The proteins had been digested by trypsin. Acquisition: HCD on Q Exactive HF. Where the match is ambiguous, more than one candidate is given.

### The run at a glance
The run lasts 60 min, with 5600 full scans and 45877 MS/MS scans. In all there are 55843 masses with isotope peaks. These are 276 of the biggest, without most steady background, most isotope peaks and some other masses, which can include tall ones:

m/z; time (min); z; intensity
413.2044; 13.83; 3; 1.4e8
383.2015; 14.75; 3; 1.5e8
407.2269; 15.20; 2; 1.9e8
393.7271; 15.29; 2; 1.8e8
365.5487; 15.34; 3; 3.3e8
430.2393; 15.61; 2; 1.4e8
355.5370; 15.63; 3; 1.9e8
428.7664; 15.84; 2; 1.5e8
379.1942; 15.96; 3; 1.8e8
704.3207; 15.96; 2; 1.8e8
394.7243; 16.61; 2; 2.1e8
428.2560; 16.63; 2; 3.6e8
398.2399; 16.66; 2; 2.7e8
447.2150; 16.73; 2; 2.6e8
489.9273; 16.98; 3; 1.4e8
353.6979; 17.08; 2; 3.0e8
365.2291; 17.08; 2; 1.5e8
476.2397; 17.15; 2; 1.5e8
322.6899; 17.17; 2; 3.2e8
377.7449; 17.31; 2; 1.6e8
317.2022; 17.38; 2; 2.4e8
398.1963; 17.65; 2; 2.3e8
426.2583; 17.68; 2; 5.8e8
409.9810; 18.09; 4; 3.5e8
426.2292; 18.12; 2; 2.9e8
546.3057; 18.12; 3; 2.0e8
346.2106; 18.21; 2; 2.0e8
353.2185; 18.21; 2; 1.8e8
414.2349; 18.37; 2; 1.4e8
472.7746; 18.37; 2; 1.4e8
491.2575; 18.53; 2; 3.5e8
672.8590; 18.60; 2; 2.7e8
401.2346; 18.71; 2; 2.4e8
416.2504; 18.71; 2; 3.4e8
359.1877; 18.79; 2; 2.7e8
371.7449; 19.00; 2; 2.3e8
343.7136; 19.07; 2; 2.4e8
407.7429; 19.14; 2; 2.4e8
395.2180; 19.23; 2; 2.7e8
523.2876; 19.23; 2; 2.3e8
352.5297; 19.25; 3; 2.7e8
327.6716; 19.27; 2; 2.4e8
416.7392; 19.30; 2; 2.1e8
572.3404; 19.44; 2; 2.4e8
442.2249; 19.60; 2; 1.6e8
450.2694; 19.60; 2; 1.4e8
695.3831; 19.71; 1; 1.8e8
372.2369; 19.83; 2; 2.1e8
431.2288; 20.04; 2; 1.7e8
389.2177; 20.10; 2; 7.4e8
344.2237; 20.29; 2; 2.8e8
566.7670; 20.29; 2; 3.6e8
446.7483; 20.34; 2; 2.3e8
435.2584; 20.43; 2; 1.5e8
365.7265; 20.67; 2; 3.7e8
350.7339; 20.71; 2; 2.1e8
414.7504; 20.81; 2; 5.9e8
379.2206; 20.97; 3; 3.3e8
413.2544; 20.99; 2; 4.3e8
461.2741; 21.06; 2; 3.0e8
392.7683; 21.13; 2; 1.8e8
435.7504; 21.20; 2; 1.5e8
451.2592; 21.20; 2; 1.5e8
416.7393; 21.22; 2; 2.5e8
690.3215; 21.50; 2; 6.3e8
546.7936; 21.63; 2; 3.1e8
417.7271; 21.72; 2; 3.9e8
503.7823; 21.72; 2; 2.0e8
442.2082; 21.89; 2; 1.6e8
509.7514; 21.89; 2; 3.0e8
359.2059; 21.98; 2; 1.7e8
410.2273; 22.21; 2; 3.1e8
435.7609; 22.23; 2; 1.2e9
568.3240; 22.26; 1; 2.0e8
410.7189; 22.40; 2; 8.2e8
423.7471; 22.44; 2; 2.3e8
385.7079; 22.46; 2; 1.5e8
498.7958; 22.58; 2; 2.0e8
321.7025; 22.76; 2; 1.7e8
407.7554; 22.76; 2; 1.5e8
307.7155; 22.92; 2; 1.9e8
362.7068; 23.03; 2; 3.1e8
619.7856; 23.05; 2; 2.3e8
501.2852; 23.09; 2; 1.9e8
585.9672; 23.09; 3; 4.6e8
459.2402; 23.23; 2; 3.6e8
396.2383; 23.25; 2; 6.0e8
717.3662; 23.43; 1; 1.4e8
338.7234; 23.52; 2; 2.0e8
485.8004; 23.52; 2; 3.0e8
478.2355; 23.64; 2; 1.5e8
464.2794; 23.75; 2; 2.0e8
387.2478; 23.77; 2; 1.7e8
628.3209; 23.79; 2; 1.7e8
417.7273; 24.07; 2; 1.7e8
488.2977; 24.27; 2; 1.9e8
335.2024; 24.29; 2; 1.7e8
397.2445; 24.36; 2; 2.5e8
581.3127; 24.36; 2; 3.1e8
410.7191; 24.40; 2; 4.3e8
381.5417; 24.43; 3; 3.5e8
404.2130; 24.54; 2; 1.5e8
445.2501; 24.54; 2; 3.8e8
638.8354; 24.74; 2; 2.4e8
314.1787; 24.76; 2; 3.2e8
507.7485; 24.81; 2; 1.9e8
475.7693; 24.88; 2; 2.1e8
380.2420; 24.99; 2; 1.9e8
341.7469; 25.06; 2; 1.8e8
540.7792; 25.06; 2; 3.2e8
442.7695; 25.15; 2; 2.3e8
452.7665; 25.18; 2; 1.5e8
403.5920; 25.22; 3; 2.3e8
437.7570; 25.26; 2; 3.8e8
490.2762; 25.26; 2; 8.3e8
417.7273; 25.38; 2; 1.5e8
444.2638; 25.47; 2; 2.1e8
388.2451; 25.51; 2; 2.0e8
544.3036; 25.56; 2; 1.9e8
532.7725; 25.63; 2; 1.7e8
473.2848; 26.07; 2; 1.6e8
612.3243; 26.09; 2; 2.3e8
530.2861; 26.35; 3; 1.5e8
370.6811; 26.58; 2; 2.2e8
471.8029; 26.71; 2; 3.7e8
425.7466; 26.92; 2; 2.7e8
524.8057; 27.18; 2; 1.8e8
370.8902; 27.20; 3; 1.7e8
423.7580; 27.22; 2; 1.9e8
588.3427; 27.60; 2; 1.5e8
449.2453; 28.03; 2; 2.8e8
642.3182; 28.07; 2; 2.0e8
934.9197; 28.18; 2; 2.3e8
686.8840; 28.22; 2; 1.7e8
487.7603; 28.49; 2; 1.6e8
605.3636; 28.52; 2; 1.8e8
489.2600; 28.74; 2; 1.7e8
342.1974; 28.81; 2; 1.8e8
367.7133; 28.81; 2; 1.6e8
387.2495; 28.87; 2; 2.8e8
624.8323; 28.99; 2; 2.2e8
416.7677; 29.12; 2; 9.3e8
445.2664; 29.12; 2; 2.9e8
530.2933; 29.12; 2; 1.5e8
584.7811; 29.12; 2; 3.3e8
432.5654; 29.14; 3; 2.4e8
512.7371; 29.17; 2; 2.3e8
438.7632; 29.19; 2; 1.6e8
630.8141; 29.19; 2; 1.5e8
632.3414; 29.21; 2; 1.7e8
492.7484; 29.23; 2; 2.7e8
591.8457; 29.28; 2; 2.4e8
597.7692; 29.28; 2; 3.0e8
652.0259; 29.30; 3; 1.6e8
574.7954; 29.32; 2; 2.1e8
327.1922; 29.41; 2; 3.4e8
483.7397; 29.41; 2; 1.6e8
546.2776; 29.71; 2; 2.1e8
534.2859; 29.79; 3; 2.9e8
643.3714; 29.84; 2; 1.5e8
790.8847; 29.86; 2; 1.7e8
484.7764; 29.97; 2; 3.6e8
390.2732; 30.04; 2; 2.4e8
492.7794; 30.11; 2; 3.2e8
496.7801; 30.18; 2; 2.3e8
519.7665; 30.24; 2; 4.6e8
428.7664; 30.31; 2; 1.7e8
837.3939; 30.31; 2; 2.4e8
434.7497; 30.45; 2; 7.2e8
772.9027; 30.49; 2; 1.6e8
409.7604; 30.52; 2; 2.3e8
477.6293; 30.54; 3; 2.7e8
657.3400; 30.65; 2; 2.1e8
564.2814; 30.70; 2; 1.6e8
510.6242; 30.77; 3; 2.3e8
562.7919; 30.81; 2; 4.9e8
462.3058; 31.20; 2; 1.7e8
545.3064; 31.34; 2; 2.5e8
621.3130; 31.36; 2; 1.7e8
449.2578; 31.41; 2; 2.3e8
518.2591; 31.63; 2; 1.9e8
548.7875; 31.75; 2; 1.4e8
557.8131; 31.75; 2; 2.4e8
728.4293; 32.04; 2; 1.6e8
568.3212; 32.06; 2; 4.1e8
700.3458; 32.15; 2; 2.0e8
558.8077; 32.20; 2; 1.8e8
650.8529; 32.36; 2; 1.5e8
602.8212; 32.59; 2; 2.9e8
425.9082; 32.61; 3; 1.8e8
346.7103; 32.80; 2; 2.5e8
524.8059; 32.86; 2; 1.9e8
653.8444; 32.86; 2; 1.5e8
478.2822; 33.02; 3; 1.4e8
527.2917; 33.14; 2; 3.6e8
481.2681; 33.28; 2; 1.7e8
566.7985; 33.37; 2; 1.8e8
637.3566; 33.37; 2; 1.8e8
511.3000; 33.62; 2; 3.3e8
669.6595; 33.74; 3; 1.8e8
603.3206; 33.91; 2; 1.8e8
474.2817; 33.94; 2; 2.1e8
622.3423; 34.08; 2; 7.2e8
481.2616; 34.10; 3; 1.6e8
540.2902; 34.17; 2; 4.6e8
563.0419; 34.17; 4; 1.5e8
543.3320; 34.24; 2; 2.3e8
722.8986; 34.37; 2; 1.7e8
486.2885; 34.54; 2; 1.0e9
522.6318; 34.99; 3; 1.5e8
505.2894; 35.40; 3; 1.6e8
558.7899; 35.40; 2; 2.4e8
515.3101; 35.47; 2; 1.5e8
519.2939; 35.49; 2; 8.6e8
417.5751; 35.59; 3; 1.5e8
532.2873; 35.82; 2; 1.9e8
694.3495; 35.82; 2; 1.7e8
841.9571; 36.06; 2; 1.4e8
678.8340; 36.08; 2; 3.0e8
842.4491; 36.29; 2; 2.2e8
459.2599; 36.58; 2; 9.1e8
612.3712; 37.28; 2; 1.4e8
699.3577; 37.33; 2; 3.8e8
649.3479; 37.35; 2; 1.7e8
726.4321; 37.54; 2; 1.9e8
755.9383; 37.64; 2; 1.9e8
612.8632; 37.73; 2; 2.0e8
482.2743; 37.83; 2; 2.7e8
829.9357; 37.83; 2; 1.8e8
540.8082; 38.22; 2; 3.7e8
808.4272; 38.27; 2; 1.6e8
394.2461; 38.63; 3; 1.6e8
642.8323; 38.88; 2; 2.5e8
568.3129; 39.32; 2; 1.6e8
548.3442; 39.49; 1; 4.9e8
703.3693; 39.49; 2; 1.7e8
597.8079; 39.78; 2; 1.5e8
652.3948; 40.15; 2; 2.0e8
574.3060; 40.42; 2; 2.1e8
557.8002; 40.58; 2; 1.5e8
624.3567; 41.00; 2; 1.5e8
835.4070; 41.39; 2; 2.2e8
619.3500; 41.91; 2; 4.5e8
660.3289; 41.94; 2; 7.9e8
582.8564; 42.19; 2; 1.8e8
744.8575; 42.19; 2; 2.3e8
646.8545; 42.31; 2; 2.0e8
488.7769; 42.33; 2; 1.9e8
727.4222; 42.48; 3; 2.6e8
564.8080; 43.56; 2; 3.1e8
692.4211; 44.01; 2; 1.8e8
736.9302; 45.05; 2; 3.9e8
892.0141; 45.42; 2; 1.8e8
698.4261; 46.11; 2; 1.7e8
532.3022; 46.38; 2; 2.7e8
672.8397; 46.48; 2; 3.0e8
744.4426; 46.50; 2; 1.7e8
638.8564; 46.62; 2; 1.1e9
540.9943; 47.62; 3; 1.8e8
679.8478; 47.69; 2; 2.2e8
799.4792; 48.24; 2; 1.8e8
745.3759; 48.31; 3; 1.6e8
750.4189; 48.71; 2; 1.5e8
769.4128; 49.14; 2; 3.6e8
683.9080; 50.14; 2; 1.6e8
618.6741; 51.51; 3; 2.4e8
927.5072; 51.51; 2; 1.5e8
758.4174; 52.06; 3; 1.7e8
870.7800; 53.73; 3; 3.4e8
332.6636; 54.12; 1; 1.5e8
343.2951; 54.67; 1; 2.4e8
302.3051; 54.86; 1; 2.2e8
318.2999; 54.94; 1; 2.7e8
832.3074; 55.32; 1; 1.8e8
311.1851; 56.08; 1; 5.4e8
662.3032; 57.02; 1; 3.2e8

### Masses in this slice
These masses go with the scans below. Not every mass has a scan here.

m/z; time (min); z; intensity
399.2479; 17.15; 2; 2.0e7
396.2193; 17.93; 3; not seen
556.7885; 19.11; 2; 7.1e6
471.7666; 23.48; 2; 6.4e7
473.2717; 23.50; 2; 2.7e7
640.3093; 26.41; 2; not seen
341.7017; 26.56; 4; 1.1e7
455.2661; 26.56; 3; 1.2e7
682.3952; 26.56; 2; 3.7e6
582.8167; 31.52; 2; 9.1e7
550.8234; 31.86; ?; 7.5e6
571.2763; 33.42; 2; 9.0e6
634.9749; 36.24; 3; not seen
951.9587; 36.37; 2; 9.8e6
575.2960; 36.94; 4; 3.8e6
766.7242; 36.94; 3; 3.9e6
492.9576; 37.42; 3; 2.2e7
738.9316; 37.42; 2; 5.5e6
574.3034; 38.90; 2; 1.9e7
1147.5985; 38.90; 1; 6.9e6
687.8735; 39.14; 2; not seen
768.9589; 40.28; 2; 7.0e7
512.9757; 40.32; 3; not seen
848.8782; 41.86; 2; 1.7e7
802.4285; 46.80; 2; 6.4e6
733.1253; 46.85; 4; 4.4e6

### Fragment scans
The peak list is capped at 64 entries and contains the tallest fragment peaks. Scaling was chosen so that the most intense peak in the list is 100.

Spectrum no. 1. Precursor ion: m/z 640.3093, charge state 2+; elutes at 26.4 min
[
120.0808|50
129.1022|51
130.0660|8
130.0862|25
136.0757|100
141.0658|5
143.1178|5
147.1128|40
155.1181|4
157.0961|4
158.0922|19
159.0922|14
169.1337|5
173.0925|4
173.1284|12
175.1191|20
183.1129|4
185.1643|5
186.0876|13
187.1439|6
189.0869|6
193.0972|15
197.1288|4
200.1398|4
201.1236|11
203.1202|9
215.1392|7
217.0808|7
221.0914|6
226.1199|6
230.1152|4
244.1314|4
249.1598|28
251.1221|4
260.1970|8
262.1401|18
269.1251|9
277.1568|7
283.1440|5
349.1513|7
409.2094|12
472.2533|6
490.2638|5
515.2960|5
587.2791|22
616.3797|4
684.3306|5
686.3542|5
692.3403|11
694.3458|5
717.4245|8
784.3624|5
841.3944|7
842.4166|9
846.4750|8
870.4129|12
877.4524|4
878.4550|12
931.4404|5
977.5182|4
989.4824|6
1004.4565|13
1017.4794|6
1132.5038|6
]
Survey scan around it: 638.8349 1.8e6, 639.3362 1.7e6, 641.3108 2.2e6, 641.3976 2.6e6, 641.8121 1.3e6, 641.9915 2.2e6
Match: DTVRDPWFDK via the M+1 peak (0.99)
Fragment matches: {"120.0808": "immonium F", "129.1022": "y1-H2O", "130.0862": "y1-NH3", "147.1128": "y1", "159.0922": "immonium W", "189.0869": "a2", "217.0808": "b2", "244.1314": "y2-H2O", "262.1401": "y2", "409.2094": "y3", "472.2533": "b4", "587.2791": "b5", "684.3306": "b6", "692.3403": "y5", "842.4166": "a7", "870.4129": "b7", "989.4824": "a8", "1017.4794": "b8", "1132.5038": "b9"}

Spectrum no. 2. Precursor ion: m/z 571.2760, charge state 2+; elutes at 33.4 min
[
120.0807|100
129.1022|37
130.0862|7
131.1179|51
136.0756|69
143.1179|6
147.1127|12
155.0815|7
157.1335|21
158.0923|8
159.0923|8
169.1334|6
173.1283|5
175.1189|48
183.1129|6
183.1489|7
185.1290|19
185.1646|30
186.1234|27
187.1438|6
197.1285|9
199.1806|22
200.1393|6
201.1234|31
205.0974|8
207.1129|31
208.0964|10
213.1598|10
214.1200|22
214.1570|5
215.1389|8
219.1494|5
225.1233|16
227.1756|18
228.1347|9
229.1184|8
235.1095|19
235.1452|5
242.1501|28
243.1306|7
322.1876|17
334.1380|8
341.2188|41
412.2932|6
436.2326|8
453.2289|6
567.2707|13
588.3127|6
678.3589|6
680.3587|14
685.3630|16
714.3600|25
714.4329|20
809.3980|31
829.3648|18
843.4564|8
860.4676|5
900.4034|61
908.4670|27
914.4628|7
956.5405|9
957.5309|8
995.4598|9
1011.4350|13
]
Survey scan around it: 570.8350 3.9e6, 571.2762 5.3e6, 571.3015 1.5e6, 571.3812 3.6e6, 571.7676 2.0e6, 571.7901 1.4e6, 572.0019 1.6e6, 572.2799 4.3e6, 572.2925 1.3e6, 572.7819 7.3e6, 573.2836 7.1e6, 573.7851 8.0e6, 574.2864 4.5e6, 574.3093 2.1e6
Match: LQADFMNFR (0.99)
Fragment matches: {"120.0807": "immonium F", "158.0923": "y1-NH3", "175.1189": "y1", "214.1570": "a2", "225.1233": "b2-NH3", "242.1501": "b2", "322.1876": "y2", "334.1380": "internal-ADF", "436.2326": "y3", "567.2707": "y4", "829.3648": "y6", "900.4034": "y7", "1011.4350": "y8-NH3"}

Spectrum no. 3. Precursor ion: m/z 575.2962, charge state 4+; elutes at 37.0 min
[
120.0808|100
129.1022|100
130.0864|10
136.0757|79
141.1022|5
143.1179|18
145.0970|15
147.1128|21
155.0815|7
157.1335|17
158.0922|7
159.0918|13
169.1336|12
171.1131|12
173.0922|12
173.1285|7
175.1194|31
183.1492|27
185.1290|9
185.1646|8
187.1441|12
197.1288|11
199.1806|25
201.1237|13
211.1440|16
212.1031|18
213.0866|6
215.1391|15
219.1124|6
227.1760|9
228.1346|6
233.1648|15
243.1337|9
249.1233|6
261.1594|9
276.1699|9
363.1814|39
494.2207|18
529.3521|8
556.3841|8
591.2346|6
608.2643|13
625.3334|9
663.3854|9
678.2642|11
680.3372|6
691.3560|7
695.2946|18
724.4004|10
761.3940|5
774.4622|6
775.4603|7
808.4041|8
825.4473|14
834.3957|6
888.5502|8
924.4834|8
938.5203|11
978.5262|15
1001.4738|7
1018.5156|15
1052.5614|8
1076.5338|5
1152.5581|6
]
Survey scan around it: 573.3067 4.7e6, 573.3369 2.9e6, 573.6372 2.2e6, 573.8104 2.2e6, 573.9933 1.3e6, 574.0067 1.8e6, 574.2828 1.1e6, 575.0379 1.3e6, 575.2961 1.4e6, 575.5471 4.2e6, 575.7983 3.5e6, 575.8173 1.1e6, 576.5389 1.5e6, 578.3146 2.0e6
Match: FKLEENYDLKPILSNMGMR (0.98)
Fragment matches: {"120.0808": "immonium F", "136.0757": "immonium Y", "158.0922": "y1-NH3", "175.1194": "y1", "276.1699": "b2", "363.1814": "y3", "494.2207": "y4", "591.2346": "y5-NH3", "608.2643": "y5", "678.2642": "y6-NH3", "695.2946": "y6", "1018.5156": "y9", "1152.5581": "b9"}

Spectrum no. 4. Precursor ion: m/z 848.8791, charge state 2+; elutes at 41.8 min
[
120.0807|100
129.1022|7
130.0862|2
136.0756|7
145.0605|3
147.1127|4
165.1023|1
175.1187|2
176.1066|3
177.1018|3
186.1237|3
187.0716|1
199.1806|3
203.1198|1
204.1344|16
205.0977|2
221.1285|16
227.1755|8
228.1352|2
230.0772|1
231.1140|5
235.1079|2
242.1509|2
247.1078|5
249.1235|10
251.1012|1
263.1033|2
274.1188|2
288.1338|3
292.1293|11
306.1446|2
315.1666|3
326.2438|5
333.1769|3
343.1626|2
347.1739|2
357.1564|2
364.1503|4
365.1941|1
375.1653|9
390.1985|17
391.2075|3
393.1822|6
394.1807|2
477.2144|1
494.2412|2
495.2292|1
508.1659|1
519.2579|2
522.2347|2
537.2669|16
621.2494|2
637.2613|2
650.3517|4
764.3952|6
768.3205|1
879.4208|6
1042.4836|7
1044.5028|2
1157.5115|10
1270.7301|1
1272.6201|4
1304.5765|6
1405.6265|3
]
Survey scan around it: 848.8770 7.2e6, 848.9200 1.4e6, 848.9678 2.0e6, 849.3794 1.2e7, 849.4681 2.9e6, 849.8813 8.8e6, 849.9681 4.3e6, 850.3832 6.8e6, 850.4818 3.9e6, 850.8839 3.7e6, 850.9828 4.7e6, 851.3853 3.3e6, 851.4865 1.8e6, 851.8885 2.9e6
Match: SGFTFDYDNLFGEGK (0.99)
Fragment matches: {"120.0807": "immonium F", "129.1022": "y1-H2O", "130.0862": "y1-NH3", "136.0756": "immonium Y", "145.0605": "b2", "147.1127": "y1", "177.1018": "internal-GF-CO", "186.1237": "y2-H2O", "187.0716": "internal-GE", "204.1344": "y2", "205.0977": "internal-GF", "221.1285": "internal-FT-CO", "228.1352": "internal-NL", "230.0772": "internal-DN", "231.1140": "internal-FT-H2O", "235.1079": "internal-FD-CO", "249.1235": "internal-FT", "263.1033": "internal-FD", "274.1188": "b3-H2O", "288.1338": "internal-GFT-H2O", "292.1293": "b3", "306.1446": "internal-GFT", "315.1666": "y3-H2O", "333.1769": "y3", "343.1626": "internal-DNL", "364.1503": "internal-TFD", "375.1653": "b4-H2O", "390.1985": "y4", "508.1659": "internal-DYDN", "519.2579": "y5-H2O", "522.2347": "b5-H2O", "537.2669": "y5", "637.2613": "b6-H2O", "650.3517": "y6", "764.3952": "y7", "879.4208": "y8", "1042.4836": "y9", "1157.5115": "y10", "1304.5765": "y11", "1405.6265": "y12"}

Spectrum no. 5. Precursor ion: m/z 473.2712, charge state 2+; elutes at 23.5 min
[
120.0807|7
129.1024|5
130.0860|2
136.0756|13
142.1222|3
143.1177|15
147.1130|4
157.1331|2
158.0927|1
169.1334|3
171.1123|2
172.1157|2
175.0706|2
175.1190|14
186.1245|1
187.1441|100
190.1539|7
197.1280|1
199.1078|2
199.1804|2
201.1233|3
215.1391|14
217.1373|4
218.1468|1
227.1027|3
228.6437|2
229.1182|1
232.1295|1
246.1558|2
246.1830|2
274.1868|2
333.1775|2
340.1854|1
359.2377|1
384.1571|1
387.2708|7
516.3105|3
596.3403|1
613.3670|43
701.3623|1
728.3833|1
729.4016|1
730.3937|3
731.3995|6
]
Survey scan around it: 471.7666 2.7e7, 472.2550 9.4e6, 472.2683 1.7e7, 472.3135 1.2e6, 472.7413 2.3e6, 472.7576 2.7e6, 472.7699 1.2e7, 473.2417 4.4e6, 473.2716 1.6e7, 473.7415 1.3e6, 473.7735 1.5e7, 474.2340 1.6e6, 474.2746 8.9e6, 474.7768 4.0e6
Match: TLDPELVR via the M+3 peak (0.99)
Fragment matches: {"158.0927": "y1-NH3", "175.1190": "y1", "187.1441": "a2", "197.1280": "b2-H2O", "199.1078": "internal-PE-CO", "201.1233": "internal-LD-CO", "215.1391": "b2", "227.1027": "internal-PE", "229.1182": "internal-LD", "274.1868": "y2", "340.1854": "internal-PEL", "387.2708": "y3", "516.3105": "y4", "596.3403": "y5-NH3", "613.3670": "y5", "728.3833": "y6"}

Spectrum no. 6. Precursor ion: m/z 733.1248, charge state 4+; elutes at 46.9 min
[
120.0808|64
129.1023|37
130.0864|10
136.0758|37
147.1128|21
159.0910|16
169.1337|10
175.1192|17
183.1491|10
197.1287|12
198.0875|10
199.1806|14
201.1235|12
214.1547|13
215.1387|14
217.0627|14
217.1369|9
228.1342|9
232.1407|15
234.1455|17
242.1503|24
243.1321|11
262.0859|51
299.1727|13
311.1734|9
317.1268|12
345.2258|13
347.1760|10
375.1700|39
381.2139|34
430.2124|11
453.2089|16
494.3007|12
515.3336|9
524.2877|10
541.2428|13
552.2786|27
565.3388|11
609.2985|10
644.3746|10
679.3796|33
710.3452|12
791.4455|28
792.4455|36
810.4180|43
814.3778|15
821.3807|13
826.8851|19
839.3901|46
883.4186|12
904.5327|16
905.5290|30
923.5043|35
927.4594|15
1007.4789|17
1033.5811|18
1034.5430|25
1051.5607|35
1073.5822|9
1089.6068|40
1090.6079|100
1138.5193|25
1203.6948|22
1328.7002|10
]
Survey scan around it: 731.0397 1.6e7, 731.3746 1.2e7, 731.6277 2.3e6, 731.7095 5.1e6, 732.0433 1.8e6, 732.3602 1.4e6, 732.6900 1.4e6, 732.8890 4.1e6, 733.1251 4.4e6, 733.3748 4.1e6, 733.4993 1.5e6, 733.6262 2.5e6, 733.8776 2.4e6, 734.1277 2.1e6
Match: LSDHVGTEPAMKEEQIIQLMNAIFSK (0.99)
Fragment matches: {"120.0808": "immonium F", "129.1023": "y1-H2O", "130.0864": "y1-NH3", "147.1128": "y1", "201.1235": "b2", "214.1547": "internal-QI-CO", "234.1455": "y2", "242.1503": "internal-QI", "299.1727": "internal-NAI", "317.1268": "internal-MNA", "381.2139": "y3", "430.2124": "internal-LMNA", "453.2089": "b4", "494.3007": "y4", "552.2786": "b5", "565.3388": "y5", "609.2985": "b6", "679.3796": "y6", "710.3452": "b7", "810.4180": "y7", "821.3807": "b8-H2O", "826.8851": "b15++", "839.3901": "b8", "883.4186": "b16++", "923.5043": "y8", "1007.4789": "b10", "1034.5430": "y9-NH3", "1051.5607": "y9", "1138.5193": "b11"}
Probable second peptide in the scan: M[Oxidation]NIGQIFEAVLGR/2 at m/z 732.39, with y1 175.1192, y2 232.1407, b2 262.0859, y3 345.2258, b3 375.1700, y5 515.3336, y6 644.3746, y7 791.4455, y10 1089.6068

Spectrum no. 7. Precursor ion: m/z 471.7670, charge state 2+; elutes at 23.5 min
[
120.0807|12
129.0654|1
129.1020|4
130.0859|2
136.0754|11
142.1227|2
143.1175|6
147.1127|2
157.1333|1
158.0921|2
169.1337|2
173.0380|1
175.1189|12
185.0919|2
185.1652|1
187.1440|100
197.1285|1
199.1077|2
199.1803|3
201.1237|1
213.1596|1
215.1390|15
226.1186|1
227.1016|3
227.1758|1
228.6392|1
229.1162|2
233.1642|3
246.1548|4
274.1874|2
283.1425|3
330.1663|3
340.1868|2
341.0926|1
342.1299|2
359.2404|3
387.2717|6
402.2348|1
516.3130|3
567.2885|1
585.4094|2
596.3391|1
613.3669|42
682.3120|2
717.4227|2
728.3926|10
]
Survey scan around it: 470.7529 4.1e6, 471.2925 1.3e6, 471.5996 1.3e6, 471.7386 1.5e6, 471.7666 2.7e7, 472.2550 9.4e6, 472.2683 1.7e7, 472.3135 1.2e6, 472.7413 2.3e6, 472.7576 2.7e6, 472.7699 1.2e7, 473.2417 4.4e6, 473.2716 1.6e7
Match: TLDPELVR (0.99)
Fragment matches: {"158.0921": "y1-NH3", "175.1189": "y1", "185.1652": "internal-LV-CO", "187.1440": "a2", "197.1285": "b2-H2O", "199.1077": "internal-PE-CO", "201.1237": "internal-LD-CO", "213.1596": "internal-LV", "215.1390": "b2", "227.1016": "internal-PE", "229.1162": "internal-LD", "274.1874": "y2", "330.1663": "b3", "340.1868": "internal-PEL", "342.1299": "internal-DPE", "387.2717": "y3", "516.3130": "y4", "596.3391": "y5-NH3", "613.3669": "y5", "728.3926": "y6"}

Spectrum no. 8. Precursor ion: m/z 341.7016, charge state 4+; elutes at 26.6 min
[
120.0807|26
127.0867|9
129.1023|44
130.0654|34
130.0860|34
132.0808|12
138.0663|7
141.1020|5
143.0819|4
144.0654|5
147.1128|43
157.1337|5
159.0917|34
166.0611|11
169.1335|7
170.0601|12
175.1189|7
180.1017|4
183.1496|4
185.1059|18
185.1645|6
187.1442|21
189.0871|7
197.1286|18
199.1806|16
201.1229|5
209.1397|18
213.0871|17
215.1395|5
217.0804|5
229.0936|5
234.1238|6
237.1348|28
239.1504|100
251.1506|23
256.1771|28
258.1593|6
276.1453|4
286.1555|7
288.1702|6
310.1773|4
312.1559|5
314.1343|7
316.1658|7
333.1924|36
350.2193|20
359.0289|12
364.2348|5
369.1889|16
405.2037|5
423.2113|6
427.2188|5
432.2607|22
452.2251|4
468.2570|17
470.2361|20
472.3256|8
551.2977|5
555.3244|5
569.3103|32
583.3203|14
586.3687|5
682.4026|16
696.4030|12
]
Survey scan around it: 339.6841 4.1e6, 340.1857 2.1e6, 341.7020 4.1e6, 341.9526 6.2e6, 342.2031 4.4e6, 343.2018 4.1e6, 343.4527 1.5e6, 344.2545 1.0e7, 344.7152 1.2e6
Match: VRPDTIIHVWK (0.99)
Fragment matches: {"120.0807": "b2-NH3++", "129.1023": "y1-H2O", "130.0860": "y1-NH3", "147.1128": "y1", "159.0917": "immonium W", "187.1442": "internal-TI-CO", "189.0871": "internal-DT-CO", "197.1286": "internal-TI-H2O", "209.1397": "internal-HV-CO", "213.0871": "internal-PD", "215.1395": "internal-TI", "217.0804": "internal-DT", "237.1348": "internal-HV", "239.1504": "b2-NH3", "251.1506": "internal-IH", "256.1771": "b2", "258.1593": "internal-VW-CO", "286.1555": "internal-VW", "314.1343": "internal-PDT", "316.1658": "y2-NH3", "333.1924": "y2", "350.2193": "internal-IHV", "364.2348": "internal-IIH", "369.1889": "internal-RPD", "423.2113": "internal-HVW", "427.2188": "internal-PDTI", "432.2607": "y3", "468.2570": "b4", "470.2361": "internal-RPDT", "551.2977": "b5-H2O", "569.3103": "b5", "682.4026": "y5"}

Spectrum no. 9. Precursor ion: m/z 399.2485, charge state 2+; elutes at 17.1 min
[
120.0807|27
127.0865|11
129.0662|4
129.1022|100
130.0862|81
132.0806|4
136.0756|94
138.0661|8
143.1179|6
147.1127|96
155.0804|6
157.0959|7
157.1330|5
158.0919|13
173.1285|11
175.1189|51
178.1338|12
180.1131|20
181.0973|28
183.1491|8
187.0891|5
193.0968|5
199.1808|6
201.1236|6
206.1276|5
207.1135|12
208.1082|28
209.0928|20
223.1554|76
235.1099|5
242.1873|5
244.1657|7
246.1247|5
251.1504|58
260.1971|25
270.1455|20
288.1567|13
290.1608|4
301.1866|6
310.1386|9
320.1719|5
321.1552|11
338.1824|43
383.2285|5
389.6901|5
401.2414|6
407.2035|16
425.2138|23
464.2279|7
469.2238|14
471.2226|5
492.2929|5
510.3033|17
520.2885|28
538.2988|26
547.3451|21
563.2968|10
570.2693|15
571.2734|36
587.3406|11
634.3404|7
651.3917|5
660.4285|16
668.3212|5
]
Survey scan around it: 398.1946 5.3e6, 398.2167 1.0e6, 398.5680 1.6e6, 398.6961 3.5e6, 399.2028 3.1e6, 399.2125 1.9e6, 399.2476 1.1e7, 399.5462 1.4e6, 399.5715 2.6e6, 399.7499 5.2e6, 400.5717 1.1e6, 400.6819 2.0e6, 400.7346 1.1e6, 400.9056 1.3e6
Match: HISSLLK (0.95)
Fragment matches: {"129.1022": "y1-H2O", "130.0862": "y1-NH3", "147.1127": "y1", "173.1285": "internal-IS-CO", "201.1236": "internal-IS", "223.1554": "a2", "242.1873": "y2-H2O", "251.1504": "b2", "260.1971": "y2", "270.1455": "internal-ISS-H2O", "288.1567": "internal-ISS", "320.1719": "b3-H2O", "338.1824": "b3", "401.2414": "internal-ISSL", "407.2035": "b4-H2O", "425.2138": "b4", "510.3033": "a5", "520.2885": "b5-H2O", "538.2988": "b5", "547.3451": "y5", "660.4285": "y6"}

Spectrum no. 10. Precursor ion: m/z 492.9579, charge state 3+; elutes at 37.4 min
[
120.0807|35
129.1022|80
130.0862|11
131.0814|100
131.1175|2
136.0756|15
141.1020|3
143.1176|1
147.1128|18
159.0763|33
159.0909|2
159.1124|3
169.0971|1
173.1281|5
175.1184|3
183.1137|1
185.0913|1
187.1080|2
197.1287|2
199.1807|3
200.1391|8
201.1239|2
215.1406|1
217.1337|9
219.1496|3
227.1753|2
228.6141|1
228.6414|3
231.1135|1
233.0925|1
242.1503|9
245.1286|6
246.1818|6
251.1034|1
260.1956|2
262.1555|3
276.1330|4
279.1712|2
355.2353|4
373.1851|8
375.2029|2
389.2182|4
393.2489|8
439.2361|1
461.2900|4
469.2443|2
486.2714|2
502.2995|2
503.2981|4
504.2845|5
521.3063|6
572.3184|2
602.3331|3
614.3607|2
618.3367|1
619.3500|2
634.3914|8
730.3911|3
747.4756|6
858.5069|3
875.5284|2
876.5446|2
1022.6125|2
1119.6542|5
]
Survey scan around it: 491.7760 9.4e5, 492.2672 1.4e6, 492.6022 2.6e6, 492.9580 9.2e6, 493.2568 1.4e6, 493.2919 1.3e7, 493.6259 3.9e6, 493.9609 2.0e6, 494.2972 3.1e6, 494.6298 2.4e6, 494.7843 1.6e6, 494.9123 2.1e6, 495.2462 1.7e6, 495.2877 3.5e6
Match: SAAKPFQLLQFVK (0.99)
Fragment matches: {"120.0807": "immonium F", "129.1022": "y1-H2O", "130.0862": "y1-NH3", "131.0814": "a2", "147.1128": "y1", "159.0763": "b2", "197.1287": "y3++", "199.1807": "internal-LL-CO", "200.1391": "internal-AK", "217.1337": "internal-PF-CO", "227.1753": "internal-LL", "242.1503": "internal-QL", "245.1286": "internal-PF", "246.1818": "y2", "276.1330": "internal-FQ", "355.2353": "internal-QLL", "373.1851": "internal-PFQ", "375.2029": "internal-QFV", "389.2182": "internal-FQL", "393.2489": "y3", "486.2714": "internal-PFQL", "502.2995": "internal-FQLL", "503.2981": "y8-NH3++", "504.2845": "y4-NH3", "521.3063": "y4", "602.3331": "b6", "634.3914": "y5", "730.3911": "b7", "747.4756": "y6", "858.5069": "y7-NH3", "875.5284": "y7", "1022.6125": "y8", "1119.6542": "y9"}

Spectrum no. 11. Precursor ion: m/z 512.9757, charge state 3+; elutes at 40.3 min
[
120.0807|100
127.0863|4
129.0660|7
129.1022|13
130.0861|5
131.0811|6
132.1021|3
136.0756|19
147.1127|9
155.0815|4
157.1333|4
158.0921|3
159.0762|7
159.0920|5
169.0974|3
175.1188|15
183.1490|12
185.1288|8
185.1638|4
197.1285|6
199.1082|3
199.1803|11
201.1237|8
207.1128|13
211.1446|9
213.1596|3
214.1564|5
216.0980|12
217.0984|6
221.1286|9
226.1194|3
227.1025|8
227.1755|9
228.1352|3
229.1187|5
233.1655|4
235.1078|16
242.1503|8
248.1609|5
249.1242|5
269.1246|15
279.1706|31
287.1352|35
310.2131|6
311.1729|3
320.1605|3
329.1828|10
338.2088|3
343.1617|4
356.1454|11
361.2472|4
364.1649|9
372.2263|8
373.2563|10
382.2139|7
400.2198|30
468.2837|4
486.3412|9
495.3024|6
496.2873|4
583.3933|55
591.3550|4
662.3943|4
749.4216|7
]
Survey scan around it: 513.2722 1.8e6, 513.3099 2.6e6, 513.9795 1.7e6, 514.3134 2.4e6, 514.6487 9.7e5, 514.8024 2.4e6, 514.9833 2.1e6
Match: ASQLIDLNVPIVVR (0.99)
Fragment matches: {"131.0811": "a2", "158.0921": "y1-NH3", "159.0762": "b2", "175.1188": "y1", "269.1246": "b3-H2O", "287.1352": "b3", "310.2131": "internal-VPI", "311.1729": "internal-NVP", "329.1828": "internal-SQL", "343.1617": "internal-DLN", "372.2263": "a4", "373.2563": "y3", "400.2198": "b4", "486.3412": "y4", "583.3933": "y5"}

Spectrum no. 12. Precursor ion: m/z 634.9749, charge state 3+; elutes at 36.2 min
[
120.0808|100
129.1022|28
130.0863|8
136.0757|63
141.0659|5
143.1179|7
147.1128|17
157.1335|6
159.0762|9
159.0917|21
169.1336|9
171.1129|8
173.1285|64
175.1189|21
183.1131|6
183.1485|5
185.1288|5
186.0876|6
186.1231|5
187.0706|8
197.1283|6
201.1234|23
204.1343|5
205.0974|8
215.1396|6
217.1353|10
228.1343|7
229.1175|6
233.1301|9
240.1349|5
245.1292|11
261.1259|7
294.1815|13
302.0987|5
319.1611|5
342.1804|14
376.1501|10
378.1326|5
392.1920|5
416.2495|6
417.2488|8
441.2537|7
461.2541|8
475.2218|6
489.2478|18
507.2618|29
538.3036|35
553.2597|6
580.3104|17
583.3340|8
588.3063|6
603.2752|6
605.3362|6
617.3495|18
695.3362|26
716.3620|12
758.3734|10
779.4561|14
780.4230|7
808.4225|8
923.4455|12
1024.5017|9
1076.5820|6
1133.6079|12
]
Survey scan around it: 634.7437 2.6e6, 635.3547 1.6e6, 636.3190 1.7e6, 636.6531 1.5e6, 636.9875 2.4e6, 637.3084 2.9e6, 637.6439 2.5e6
Match: IPYDVQYTDIDYLER (0.99)
Fragment matches: {"136.0757": "immonium Y", "175.1189": "y1", "183.1485": "a2", "376.1501": "internal-PYD", "417.2488": "y3", "475.2218": "internal-PYDV", "580.3104": "y4", "588.3063": "b5", "603.2752": "internal-PYDVQ", "695.3362": "y5", "716.3620": "b6", "808.4225": "y6", "923.4455": "y7", "1024.5017": "y8"}

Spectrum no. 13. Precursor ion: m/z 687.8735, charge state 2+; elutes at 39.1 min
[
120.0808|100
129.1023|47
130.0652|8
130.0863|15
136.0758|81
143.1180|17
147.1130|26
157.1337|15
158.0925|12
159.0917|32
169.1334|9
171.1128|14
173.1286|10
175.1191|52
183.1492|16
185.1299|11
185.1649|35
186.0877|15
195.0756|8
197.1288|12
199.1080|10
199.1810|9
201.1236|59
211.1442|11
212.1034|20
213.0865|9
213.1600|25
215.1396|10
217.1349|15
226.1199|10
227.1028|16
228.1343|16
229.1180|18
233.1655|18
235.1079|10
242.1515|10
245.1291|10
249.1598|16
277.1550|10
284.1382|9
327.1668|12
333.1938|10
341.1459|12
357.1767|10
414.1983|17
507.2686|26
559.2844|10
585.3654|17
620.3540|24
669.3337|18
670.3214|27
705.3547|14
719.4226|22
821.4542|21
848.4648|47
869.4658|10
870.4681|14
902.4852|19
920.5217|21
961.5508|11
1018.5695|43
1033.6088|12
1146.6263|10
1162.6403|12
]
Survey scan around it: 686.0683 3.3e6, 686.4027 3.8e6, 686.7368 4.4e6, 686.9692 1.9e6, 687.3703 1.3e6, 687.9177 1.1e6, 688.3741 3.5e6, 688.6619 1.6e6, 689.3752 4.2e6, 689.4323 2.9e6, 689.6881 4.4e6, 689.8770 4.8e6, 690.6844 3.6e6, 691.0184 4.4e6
Match: DIQGIEVLGFAGR (0.99)
Fragment matches: {"120.0808": "immonium F", "158.0925": "y1-NH3", "175.1191": "y1", "201.1236": "a2", "229.1180": "b2", "357.1767": "b3", "414.1983": "b4", "507.2686": "y5", "620.3540": "y6", "719.4226": "y7", "848.4648": "y8", "961.5508": "y9", "1018.5695": "y10", "1146.6263": "y11"}

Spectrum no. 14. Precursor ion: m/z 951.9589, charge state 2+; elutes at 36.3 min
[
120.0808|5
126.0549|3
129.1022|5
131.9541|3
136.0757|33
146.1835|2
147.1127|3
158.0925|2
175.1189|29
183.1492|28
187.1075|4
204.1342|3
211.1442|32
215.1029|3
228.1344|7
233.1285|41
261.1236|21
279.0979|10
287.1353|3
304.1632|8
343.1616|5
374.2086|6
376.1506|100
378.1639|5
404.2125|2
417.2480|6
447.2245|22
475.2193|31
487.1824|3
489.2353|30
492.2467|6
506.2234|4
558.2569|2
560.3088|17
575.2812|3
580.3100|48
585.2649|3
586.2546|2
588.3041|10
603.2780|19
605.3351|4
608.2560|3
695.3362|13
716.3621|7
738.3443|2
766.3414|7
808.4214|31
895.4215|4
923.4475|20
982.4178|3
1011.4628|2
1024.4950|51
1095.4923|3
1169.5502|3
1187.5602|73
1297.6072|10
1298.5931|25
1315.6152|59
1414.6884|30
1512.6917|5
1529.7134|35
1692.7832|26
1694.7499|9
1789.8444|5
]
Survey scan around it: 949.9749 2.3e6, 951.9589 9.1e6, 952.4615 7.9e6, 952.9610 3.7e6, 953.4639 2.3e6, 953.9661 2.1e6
The same neutral mass as scan 12, in a different charge state and at about the same time. The peaks in common include scan 12's b6, y1, y3, y4, y5, y6, y7 and y8.
Match: IPYDVQYTDIDYLER (0.99)
Fragment matches: {"136.0757": "immonium Y", "158.0925": "y1-NH3", "175.1189": "y1", "183.1492": "a2", "187.1075": "internal-DV-CO", "211.1442": "b2", "215.1029": "internal-DV", "228.1344": "internal-VQ", "233.1285": "internal-PY-CO", "261.1236": "internal-PY", "279.0979": "internal-YD", "287.1353": "y2-NH3", "304.1632": "y2", "343.1616": "internal-DVQ", "374.2086": "b3", "376.1506": "internal-PYD", "378.1639": "internal-YDV", "417.2480": "y3", "475.2193": "internal-PYDV", "489.2353": "b4", "492.2467": "internal-VQYT", "506.2234": "internal-YDVQ", "560.3088": "a5", "580.3100": "y4", "588.3041": "b5", "603.2780": "internal-PYDVQ", "695.3362": "y5", "716.3621": "b6", "766.3414": "internal-PYDVQY", "808.4214": "y6", "895.4215": "y14++", "923.4475": "y7", "1024.4950": "y8", "1095.4923": "b9", "1169.5502": "y9-H2O", "1187.5602": "y9", "1297.6072": "y10-H2O", "1298.5931": "y10-NH3", "1315.6152": "y10", "1414.6884": "y11", "1512.6917": "y12-NH3", "1529.7134": "y12", "1692.7832": "y13", "1789.8444": "y14"}

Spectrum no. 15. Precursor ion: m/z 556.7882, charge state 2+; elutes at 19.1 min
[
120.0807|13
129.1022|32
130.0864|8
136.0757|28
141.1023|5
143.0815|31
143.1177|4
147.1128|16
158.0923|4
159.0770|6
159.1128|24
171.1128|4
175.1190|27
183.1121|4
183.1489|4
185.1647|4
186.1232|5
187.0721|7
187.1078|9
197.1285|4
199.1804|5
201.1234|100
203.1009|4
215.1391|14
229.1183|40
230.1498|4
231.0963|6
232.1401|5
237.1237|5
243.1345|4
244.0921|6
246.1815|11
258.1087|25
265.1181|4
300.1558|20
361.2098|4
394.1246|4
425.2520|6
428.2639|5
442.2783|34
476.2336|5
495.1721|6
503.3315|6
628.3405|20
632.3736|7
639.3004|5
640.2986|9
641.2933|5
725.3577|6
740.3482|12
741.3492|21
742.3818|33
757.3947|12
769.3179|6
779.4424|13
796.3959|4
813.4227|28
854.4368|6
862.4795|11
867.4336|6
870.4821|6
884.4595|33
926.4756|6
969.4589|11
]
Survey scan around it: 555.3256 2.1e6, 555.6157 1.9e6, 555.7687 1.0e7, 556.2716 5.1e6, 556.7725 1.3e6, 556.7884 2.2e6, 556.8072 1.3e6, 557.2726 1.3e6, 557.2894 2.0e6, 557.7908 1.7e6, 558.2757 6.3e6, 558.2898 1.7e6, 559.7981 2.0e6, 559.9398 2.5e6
Match: DIAANGEPLGR (0.99)
Fragment matches: {"143.0815": "internal-AA", "143.1177": "internal-LG-CO", "158.0923": "y1-NH3", "159.0770": "internal-GE-CO", "171.1128": "internal-LG", "175.1190": "y1", "187.0721": "internal-GE", "201.1234": "a2", "229.1183": "b2", "232.1401": "y2", "300.1558": "b3", "425.2520": "y4-NH3", "442.2783": "y4", "628.3405": "y6", "725.3577": "y7-NH3", "742.3818": "y7", "796.3959": "y8-NH3", "813.4227": "y8", "867.4336": "y9-NH3", "884.4595": "y9"}

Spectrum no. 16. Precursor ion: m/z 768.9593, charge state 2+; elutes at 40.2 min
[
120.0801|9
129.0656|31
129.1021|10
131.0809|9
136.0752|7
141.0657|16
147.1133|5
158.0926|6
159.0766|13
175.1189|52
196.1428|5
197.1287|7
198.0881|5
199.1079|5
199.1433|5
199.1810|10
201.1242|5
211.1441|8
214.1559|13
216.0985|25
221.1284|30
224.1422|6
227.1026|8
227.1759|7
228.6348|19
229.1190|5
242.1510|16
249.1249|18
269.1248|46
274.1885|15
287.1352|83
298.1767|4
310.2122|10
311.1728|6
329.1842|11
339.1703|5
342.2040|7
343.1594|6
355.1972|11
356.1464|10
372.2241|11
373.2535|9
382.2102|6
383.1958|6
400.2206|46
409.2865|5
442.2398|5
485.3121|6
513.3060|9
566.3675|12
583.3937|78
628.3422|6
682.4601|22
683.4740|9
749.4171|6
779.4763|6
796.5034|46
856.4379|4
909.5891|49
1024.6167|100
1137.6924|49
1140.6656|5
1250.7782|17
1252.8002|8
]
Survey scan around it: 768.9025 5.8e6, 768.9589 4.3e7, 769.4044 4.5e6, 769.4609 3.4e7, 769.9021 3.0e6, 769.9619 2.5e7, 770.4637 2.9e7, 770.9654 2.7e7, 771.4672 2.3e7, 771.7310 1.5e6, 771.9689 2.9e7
Same neutral mass as scan 11, at another charge and at about the same time. The peaks in common include scan 11's b2, b3, b4, y1, y3 and y5.
Match: ASQLIDLNVPIVVR (0.99)
Fragment matches: {"131.0809": "a2", "141.0657": "b2-H2O", "158.0926": "y1-NH3", "159.0766": "b2", "175.1189": "y1", "197.1287": "internal-VP", "198.0881": "internal-SQ-H2O", "199.1433": "internal-VV", "199.1810": "internal-LI-CO", "201.1242": "internal-ID-CO", "211.1441": "internal-PI", "214.1559": "internal-QL-CO", "216.0985": "internal-SQ", "227.1759": "internal-LI", "229.1190": "internal-ID", "242.1510": "internal-QL", "269.1248": "b3-H2O", "274.1885": "y2", "287.1352": "b3", "310.2122": "internal-VPI", "311.1728": "internal-NVP", "329.1842": "internal-SQL", "342.2040": "internal-LID", "343.1594": "internal-DLN", "372.2241": "a4", "373.2535": "y3", "382.2102": "b4-H2O", "383.1958": "b4-NH3", "400.2206": "b4", "485.3121": "a5", "513.3060": "b5", "566.3675": "y5-NH3", "583.3937": "y5", "682.4601": "y6", "779.4763": "y7-NH3", "796.5034": "y7", "909.5891": "y8", "1024.6167": "y9", "1137.6924": "y10", "1250.7782": "y11"}

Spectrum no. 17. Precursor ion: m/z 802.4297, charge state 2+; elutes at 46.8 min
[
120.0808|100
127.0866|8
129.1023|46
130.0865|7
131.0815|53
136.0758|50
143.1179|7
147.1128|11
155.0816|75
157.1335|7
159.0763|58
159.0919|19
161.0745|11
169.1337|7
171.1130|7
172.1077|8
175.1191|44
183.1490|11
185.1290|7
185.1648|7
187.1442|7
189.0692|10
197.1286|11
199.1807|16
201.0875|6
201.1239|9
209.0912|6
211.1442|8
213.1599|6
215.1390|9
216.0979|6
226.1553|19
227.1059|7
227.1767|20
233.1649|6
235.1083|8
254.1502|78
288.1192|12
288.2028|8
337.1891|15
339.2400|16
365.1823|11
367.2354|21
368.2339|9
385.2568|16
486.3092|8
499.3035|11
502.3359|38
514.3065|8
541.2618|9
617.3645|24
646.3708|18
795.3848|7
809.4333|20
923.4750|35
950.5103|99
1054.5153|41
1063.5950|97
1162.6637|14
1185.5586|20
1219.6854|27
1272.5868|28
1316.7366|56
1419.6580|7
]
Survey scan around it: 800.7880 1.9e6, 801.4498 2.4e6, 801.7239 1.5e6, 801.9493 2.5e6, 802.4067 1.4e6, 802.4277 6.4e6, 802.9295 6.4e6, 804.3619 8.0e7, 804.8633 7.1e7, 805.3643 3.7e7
Match: SAEPGVLFWDTIIR (0.50) / SAEPGVLFWDTILR (0.50)
Leucine and isoleucine cannot be told apart here.
Fragment matches, assuming the first: {"120.0808": "immonium F", "127.0866": "internal-PG-CO", "131.0815": "a2", "155.0816": "internal-PG", "159.0763": "b2", "159.0919": "immonium W", "175.1191": "y1", "185.1648": "internal-VL-CO", "187.1442": "internal-TI-CO", "197.1286": "internal-TI-H2O", "199.1807": "internal-II-CO", "201.0875": "internal-AE", "213.1599": "internal-VL", "215.1390": "internal-TI", "227.1767": "internal-II", "254.1502": "internal-PGV", "288.1192": "b3", "288.2028": "y2", "367.2354": "internal-PGVL", "502.3359": "y4", "514.3065": "internal-PGVLF", "541.2618": "b6", "617.3645": "y5", "950.5103": "y7", "1063.5950": "y8", "1162.6637": "y9", "1185.5586": "b11-H2O", "1219.6854": "y10", "1316.7366": "y11"}

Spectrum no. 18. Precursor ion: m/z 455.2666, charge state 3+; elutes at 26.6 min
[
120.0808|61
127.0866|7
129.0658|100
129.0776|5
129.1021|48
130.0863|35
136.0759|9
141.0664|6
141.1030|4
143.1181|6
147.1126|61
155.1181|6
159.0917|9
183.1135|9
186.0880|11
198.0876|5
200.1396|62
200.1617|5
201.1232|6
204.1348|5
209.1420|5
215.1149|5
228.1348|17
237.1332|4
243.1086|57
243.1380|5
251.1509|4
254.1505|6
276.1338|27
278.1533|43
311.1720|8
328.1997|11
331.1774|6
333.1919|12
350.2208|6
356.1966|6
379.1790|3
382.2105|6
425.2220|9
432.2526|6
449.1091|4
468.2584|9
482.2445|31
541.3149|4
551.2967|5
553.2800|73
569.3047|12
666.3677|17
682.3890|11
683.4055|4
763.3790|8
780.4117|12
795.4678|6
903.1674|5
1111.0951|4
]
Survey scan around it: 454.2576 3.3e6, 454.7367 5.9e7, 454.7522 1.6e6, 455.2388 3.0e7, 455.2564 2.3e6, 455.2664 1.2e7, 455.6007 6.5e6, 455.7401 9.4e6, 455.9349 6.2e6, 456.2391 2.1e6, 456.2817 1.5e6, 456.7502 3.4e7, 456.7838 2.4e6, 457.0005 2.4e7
The same neutral mass as scan 8, in a different charge state and at about the same time. Recurring here: scan 8's b4, b5, y1 and y2.
Match: VRPDTIIHVWK (0.99)
Fragment matches: {"120.0808": "b2-NH3++", "129.1021": "y1-H2O", "130.0863": "y1-NH3", "147.1126": "y1", "159.0917": "immonium W", "333.1919": "y2", "350.2208": "internal-IHV", "468.2584": "b4", "551.2967": "b5-H2O", "569.3047": "b5", "682.3890": "b6", "795.4678": "b7"}
Probable second peptide in the scan: GANIAGFMK/2 at m/z 454.74, with b2 129.0658, b3 243.1086, y2 278.1533, y3 425.2220, y4 482.2445, y5 553.2800, y6 666.3677, y7 780.4117

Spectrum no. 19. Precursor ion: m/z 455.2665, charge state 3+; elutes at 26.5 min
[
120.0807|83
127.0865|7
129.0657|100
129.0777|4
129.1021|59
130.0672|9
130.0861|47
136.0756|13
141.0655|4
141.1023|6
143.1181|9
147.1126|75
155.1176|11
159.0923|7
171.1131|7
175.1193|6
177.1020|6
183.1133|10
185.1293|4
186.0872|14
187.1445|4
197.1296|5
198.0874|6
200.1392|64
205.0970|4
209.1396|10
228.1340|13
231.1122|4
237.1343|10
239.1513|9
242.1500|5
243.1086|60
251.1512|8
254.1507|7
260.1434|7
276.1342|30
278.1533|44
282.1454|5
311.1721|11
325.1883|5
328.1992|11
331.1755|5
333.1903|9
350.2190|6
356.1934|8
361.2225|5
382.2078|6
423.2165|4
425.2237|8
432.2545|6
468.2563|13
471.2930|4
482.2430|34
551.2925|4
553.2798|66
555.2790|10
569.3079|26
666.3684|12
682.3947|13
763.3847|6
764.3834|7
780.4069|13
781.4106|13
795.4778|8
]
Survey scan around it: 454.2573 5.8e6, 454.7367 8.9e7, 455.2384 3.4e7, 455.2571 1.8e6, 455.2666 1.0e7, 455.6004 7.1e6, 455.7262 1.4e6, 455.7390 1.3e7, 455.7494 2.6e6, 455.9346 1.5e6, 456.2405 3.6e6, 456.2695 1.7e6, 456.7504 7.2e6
Same precursor as scan 18 and at about the same time. The peaks in common include scan 18's b4, b5, b6, b7, y1 and y2.
Match: VRPDTIIHVWK (0.99)
Fragment matches: {"120.0807": "b2-NH3++", "129.1021": "y1-H2O", "130.0861": "y1-NH3", "147.1126": "y1", "159.0923": "immonium W", "239.1513": "b2-NH3", "333.1903": "y2", "350.2190": "internal-IHV", "423.2165": "internal-HVW", "432.2545": "y3", "468.2563": "b4", "551.2925": "b5-H2O", "569.3079": "b5", "682.3947": "b6", "795.4778": "b7"}
Probable second peptide in the scan: GANIAGFMK/2 at m/z 454.74, with b2 129.0657, b3 243.1086, y2 278.1533, b4 356.1934, y3 425.2237, y4 482.2430, y5 553.2798, y6 666.3684, y7 780.4069

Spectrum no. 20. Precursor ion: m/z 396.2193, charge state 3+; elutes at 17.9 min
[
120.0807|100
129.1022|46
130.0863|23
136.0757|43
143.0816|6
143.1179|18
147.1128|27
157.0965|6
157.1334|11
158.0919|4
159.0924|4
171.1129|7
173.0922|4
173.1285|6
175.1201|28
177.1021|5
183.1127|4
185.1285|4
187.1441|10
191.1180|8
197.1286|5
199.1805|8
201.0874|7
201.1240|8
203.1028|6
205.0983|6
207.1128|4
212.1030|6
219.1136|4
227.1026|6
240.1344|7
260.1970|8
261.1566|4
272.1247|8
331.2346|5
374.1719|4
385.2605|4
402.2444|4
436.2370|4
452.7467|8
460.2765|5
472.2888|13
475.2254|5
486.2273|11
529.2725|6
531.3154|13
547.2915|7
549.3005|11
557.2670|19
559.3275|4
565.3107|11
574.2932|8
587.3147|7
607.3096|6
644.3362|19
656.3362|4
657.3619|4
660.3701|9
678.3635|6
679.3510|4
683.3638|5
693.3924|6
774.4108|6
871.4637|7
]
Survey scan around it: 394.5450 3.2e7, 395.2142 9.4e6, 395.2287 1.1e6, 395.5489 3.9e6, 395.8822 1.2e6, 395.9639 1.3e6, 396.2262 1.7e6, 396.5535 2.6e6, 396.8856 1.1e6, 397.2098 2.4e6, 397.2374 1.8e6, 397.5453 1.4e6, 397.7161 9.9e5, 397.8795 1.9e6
Match: ERAEAVAEALK (0.99)
Fragment matches: {"129.1022": "y1-H2O", "130.0863": "y1-NH3", "147.1128": "y1", "260.1970": "y2", "331.2346": "y3", "460.2765": "y4", "486.2273": "b4", "529.2725": "a5", "531.3154": "y5", "557.2670": "b5", "656.3362": "b6"}

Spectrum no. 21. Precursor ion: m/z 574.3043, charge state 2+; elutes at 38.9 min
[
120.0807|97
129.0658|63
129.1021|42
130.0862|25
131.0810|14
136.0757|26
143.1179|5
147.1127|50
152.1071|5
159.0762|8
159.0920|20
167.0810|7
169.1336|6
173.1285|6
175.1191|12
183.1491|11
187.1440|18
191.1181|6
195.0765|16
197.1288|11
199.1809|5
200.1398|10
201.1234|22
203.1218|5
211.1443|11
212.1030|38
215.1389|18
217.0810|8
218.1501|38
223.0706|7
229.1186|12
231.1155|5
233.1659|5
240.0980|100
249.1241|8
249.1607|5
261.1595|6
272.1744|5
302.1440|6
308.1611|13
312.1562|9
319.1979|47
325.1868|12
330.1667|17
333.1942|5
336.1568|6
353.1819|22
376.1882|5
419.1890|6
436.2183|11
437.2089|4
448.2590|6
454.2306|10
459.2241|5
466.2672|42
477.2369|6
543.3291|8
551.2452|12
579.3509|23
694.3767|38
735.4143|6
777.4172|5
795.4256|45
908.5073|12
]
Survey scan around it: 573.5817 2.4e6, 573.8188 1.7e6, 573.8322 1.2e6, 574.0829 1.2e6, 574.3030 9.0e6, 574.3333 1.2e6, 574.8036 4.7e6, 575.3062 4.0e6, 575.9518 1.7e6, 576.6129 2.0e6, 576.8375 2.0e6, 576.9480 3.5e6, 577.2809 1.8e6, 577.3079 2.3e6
Match: [Gln->pyro-Glu]-QQLTDIFTAK (0.99)
Fragment matches: {"120.0807": "immonium F", "129.1021": "y1-H2O", "130.0862": "y1-NH3", "147.1127": "y1", "187.1440": "internal-LT-CO", "197.1288": "internal-LT-H2O", "200.1398": "y2-H2O", "201.1234": "y2-NH3", "212.1030": "a2", "215.1389": "internal-LT", "217.0810": "internal-TD", "218.1501": "y2", "223.0706": "b2-NH3", "229.1186": "internal-DI", "233.1659": "internal-IF-CO", "240.0980": "b2", "249.1241": "internal-FT", "261.1595": "internal-IF", "312.1562": "internal-LTD-H2O", "319.1979": "y3", "325.1868": "a3", "330.1667": "internal-LTD", "336.1568": "b3-NH3", "353.1819": "b3", "376.1882": "internal-DIF", "436.2183": "b4-H2O", "448.2590": "y4-H2O", "454.2306": "b4", "466.2672": "y4", "477.2369": "internal-TDIF", "551.2452": "b5-H2O", "579.3509": "y5", "694.3767": "y6", "777.4172": "y7-H2O", "795.4256": "y7", "908.5073": "y8"}

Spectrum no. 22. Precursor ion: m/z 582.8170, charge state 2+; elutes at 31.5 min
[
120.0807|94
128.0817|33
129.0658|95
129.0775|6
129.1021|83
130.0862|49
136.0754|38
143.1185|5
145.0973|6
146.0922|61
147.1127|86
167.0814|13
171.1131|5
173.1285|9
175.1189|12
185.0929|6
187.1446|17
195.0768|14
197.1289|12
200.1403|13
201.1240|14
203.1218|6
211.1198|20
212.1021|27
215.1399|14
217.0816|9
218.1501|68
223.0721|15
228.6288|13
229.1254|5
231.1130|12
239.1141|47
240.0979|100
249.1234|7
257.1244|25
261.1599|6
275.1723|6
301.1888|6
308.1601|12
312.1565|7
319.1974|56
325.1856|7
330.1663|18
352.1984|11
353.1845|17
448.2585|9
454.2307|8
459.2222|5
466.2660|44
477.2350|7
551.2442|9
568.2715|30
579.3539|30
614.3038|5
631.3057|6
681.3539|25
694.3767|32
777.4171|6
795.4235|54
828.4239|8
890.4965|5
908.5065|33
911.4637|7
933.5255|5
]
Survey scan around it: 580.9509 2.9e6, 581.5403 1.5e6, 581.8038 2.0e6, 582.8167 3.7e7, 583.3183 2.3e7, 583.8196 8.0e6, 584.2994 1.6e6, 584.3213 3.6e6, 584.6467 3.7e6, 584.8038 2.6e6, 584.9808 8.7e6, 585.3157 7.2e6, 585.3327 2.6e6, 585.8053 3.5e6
Against scan 21, the neutral mass is about 17.03 Da heavier. Shared peaks include scan 21's y1, y2, y3, y4, y5, y6, y7 and y8. Moved by the same mass: scan 21's b2 to 257.1244.
Match: QQLTDIFTAK (0.99)
Fragment matches: {"120.0807": "immonium F", "129.1021": "y1-H2O", "130.0862": "y1-NH3", "147.1127": "y1", "187.1446": "internal-LT-CO", "197.1289": "internal-LT-H2O", "200.1403": "y2-H2O", "201.1240": "y2-NH3", "215.1399": "internal-LT", "217.0816": "internal-TD", "218.1501": "y2", "231.1130": "internal-FT-H2O", "239.1141": "b2-H2O", "240.0979": "b2-NH3", "249.1234": "internal-FT", "257.1244": "b2", "261.1599": "internal-IF", "301.1888": "y3-H2O", "312.1565": "internal-LTD-H2O", "319.1974": "y3", "330.1663": "internal-LTD", "352.1984": "b3-H2O", "353.1845": "b3-NH3", "448.2585": "y4-H2O", "454.2307": "b4-NH3", "466.2660": "y4", "477.2350": "internal-TDIF", "568.2715": "b5-H2O", "579.3539": "y5", "681.3539": "b6-H2O", "694.3767": "y6", "777.4171": "y7-H2O", "795.4235": "y7", "828.4239": "b7-H2O", "890.4965": "y8-H2O", "908.5065": "y8"}

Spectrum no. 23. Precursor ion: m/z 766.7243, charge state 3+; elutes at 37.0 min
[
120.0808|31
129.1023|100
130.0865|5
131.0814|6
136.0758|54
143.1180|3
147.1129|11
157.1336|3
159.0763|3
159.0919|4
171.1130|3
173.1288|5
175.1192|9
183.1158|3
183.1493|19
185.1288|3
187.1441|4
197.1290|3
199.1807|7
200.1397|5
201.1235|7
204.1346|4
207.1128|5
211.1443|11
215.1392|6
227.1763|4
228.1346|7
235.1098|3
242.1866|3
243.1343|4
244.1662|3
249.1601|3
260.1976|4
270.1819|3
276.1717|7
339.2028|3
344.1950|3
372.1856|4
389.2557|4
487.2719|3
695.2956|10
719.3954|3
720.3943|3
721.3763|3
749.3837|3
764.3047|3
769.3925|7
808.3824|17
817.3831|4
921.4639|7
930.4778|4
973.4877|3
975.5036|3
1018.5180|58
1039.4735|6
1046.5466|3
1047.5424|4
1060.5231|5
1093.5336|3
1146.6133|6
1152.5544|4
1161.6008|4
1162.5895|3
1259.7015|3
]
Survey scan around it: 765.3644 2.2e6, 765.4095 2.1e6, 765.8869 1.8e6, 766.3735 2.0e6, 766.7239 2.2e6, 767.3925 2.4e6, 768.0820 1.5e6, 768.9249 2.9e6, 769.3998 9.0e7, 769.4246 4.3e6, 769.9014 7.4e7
Same neutral mass as scan 3, in a different charge state and at about the same time. The peaks in common include that scan's b2, b9, y1, y6 and y9.
Match: FKLEENYDLKPILSNMGMR (0.99)
Fragment matches: {"120.0808": "immonium F", "136.0758": "immonium Y", "173.1288": "internal-LS-CO", "175.1192": "y1", "183.1493": "internal-PI-CO", "199.1807": "internal-IL-CO", "201.1235": "internal-LS", "211.1443": "internal-PI", "215.1392": "internal-LE-CO", "227.1763": "internal-IL", "242.1866": "internal-KL", "243.1343": "internal-LE", "276.1717": "b2", "372.1856": "b6-H2O++", "389.2557": "b3", "695.2956": "y6", "769.3925": "y13++", "808.3824": "y7", "921.4639": "y8", "1018.5180": "y9", "1039.4735": "b8", "1146.6133": "y10", "1152.5544": "b9", "1259.7015": "y11"}

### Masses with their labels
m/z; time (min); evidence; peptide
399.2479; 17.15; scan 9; HISSLLK
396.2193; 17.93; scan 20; ERAEAVAEALK
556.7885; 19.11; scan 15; DIAANGEPLGR
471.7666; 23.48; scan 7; TLDPELVR
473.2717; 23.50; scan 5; TLDPELVR via the M+3 peak
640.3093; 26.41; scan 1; DTVRDPWFDK via the M+1 peak
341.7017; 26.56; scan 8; VRPDTIIHVWK
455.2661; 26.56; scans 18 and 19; VRPDTIIHVWK
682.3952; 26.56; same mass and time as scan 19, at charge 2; VRPDTIIHVWK
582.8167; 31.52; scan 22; QQLTDIFTAK
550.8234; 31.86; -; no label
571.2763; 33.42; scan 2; LQADFMNFR
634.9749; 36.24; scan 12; IPYDVQYTDIDYLER
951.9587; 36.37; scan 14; IPYDVQYTDIDYLER
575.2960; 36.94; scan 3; FKLEENYDLKPILSNMGMR
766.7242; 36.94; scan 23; FKLEENYDLKPILSNMGMR
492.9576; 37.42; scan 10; SAAKPFQLLQFVK
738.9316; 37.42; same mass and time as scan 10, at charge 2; SAAKPFQLLQFVK
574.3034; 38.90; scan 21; [Gln->pyro-Glu]-QQLTDIFTAK
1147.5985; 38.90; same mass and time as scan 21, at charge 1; [Gln->pyro-Glu]-QQLTDIFTAK
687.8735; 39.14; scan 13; DIQGIEVLGFAGR
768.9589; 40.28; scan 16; ASQLIDLNVPIVVR
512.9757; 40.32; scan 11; ASQLIDLNVPIVVR
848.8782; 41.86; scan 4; SGFTFDYDNLFGEGK
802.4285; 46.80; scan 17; SAEPGVLFWDTIIR (I or L uncertain)
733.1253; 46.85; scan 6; LSDHVGTEPAMKEEQIIQLMNAIFSK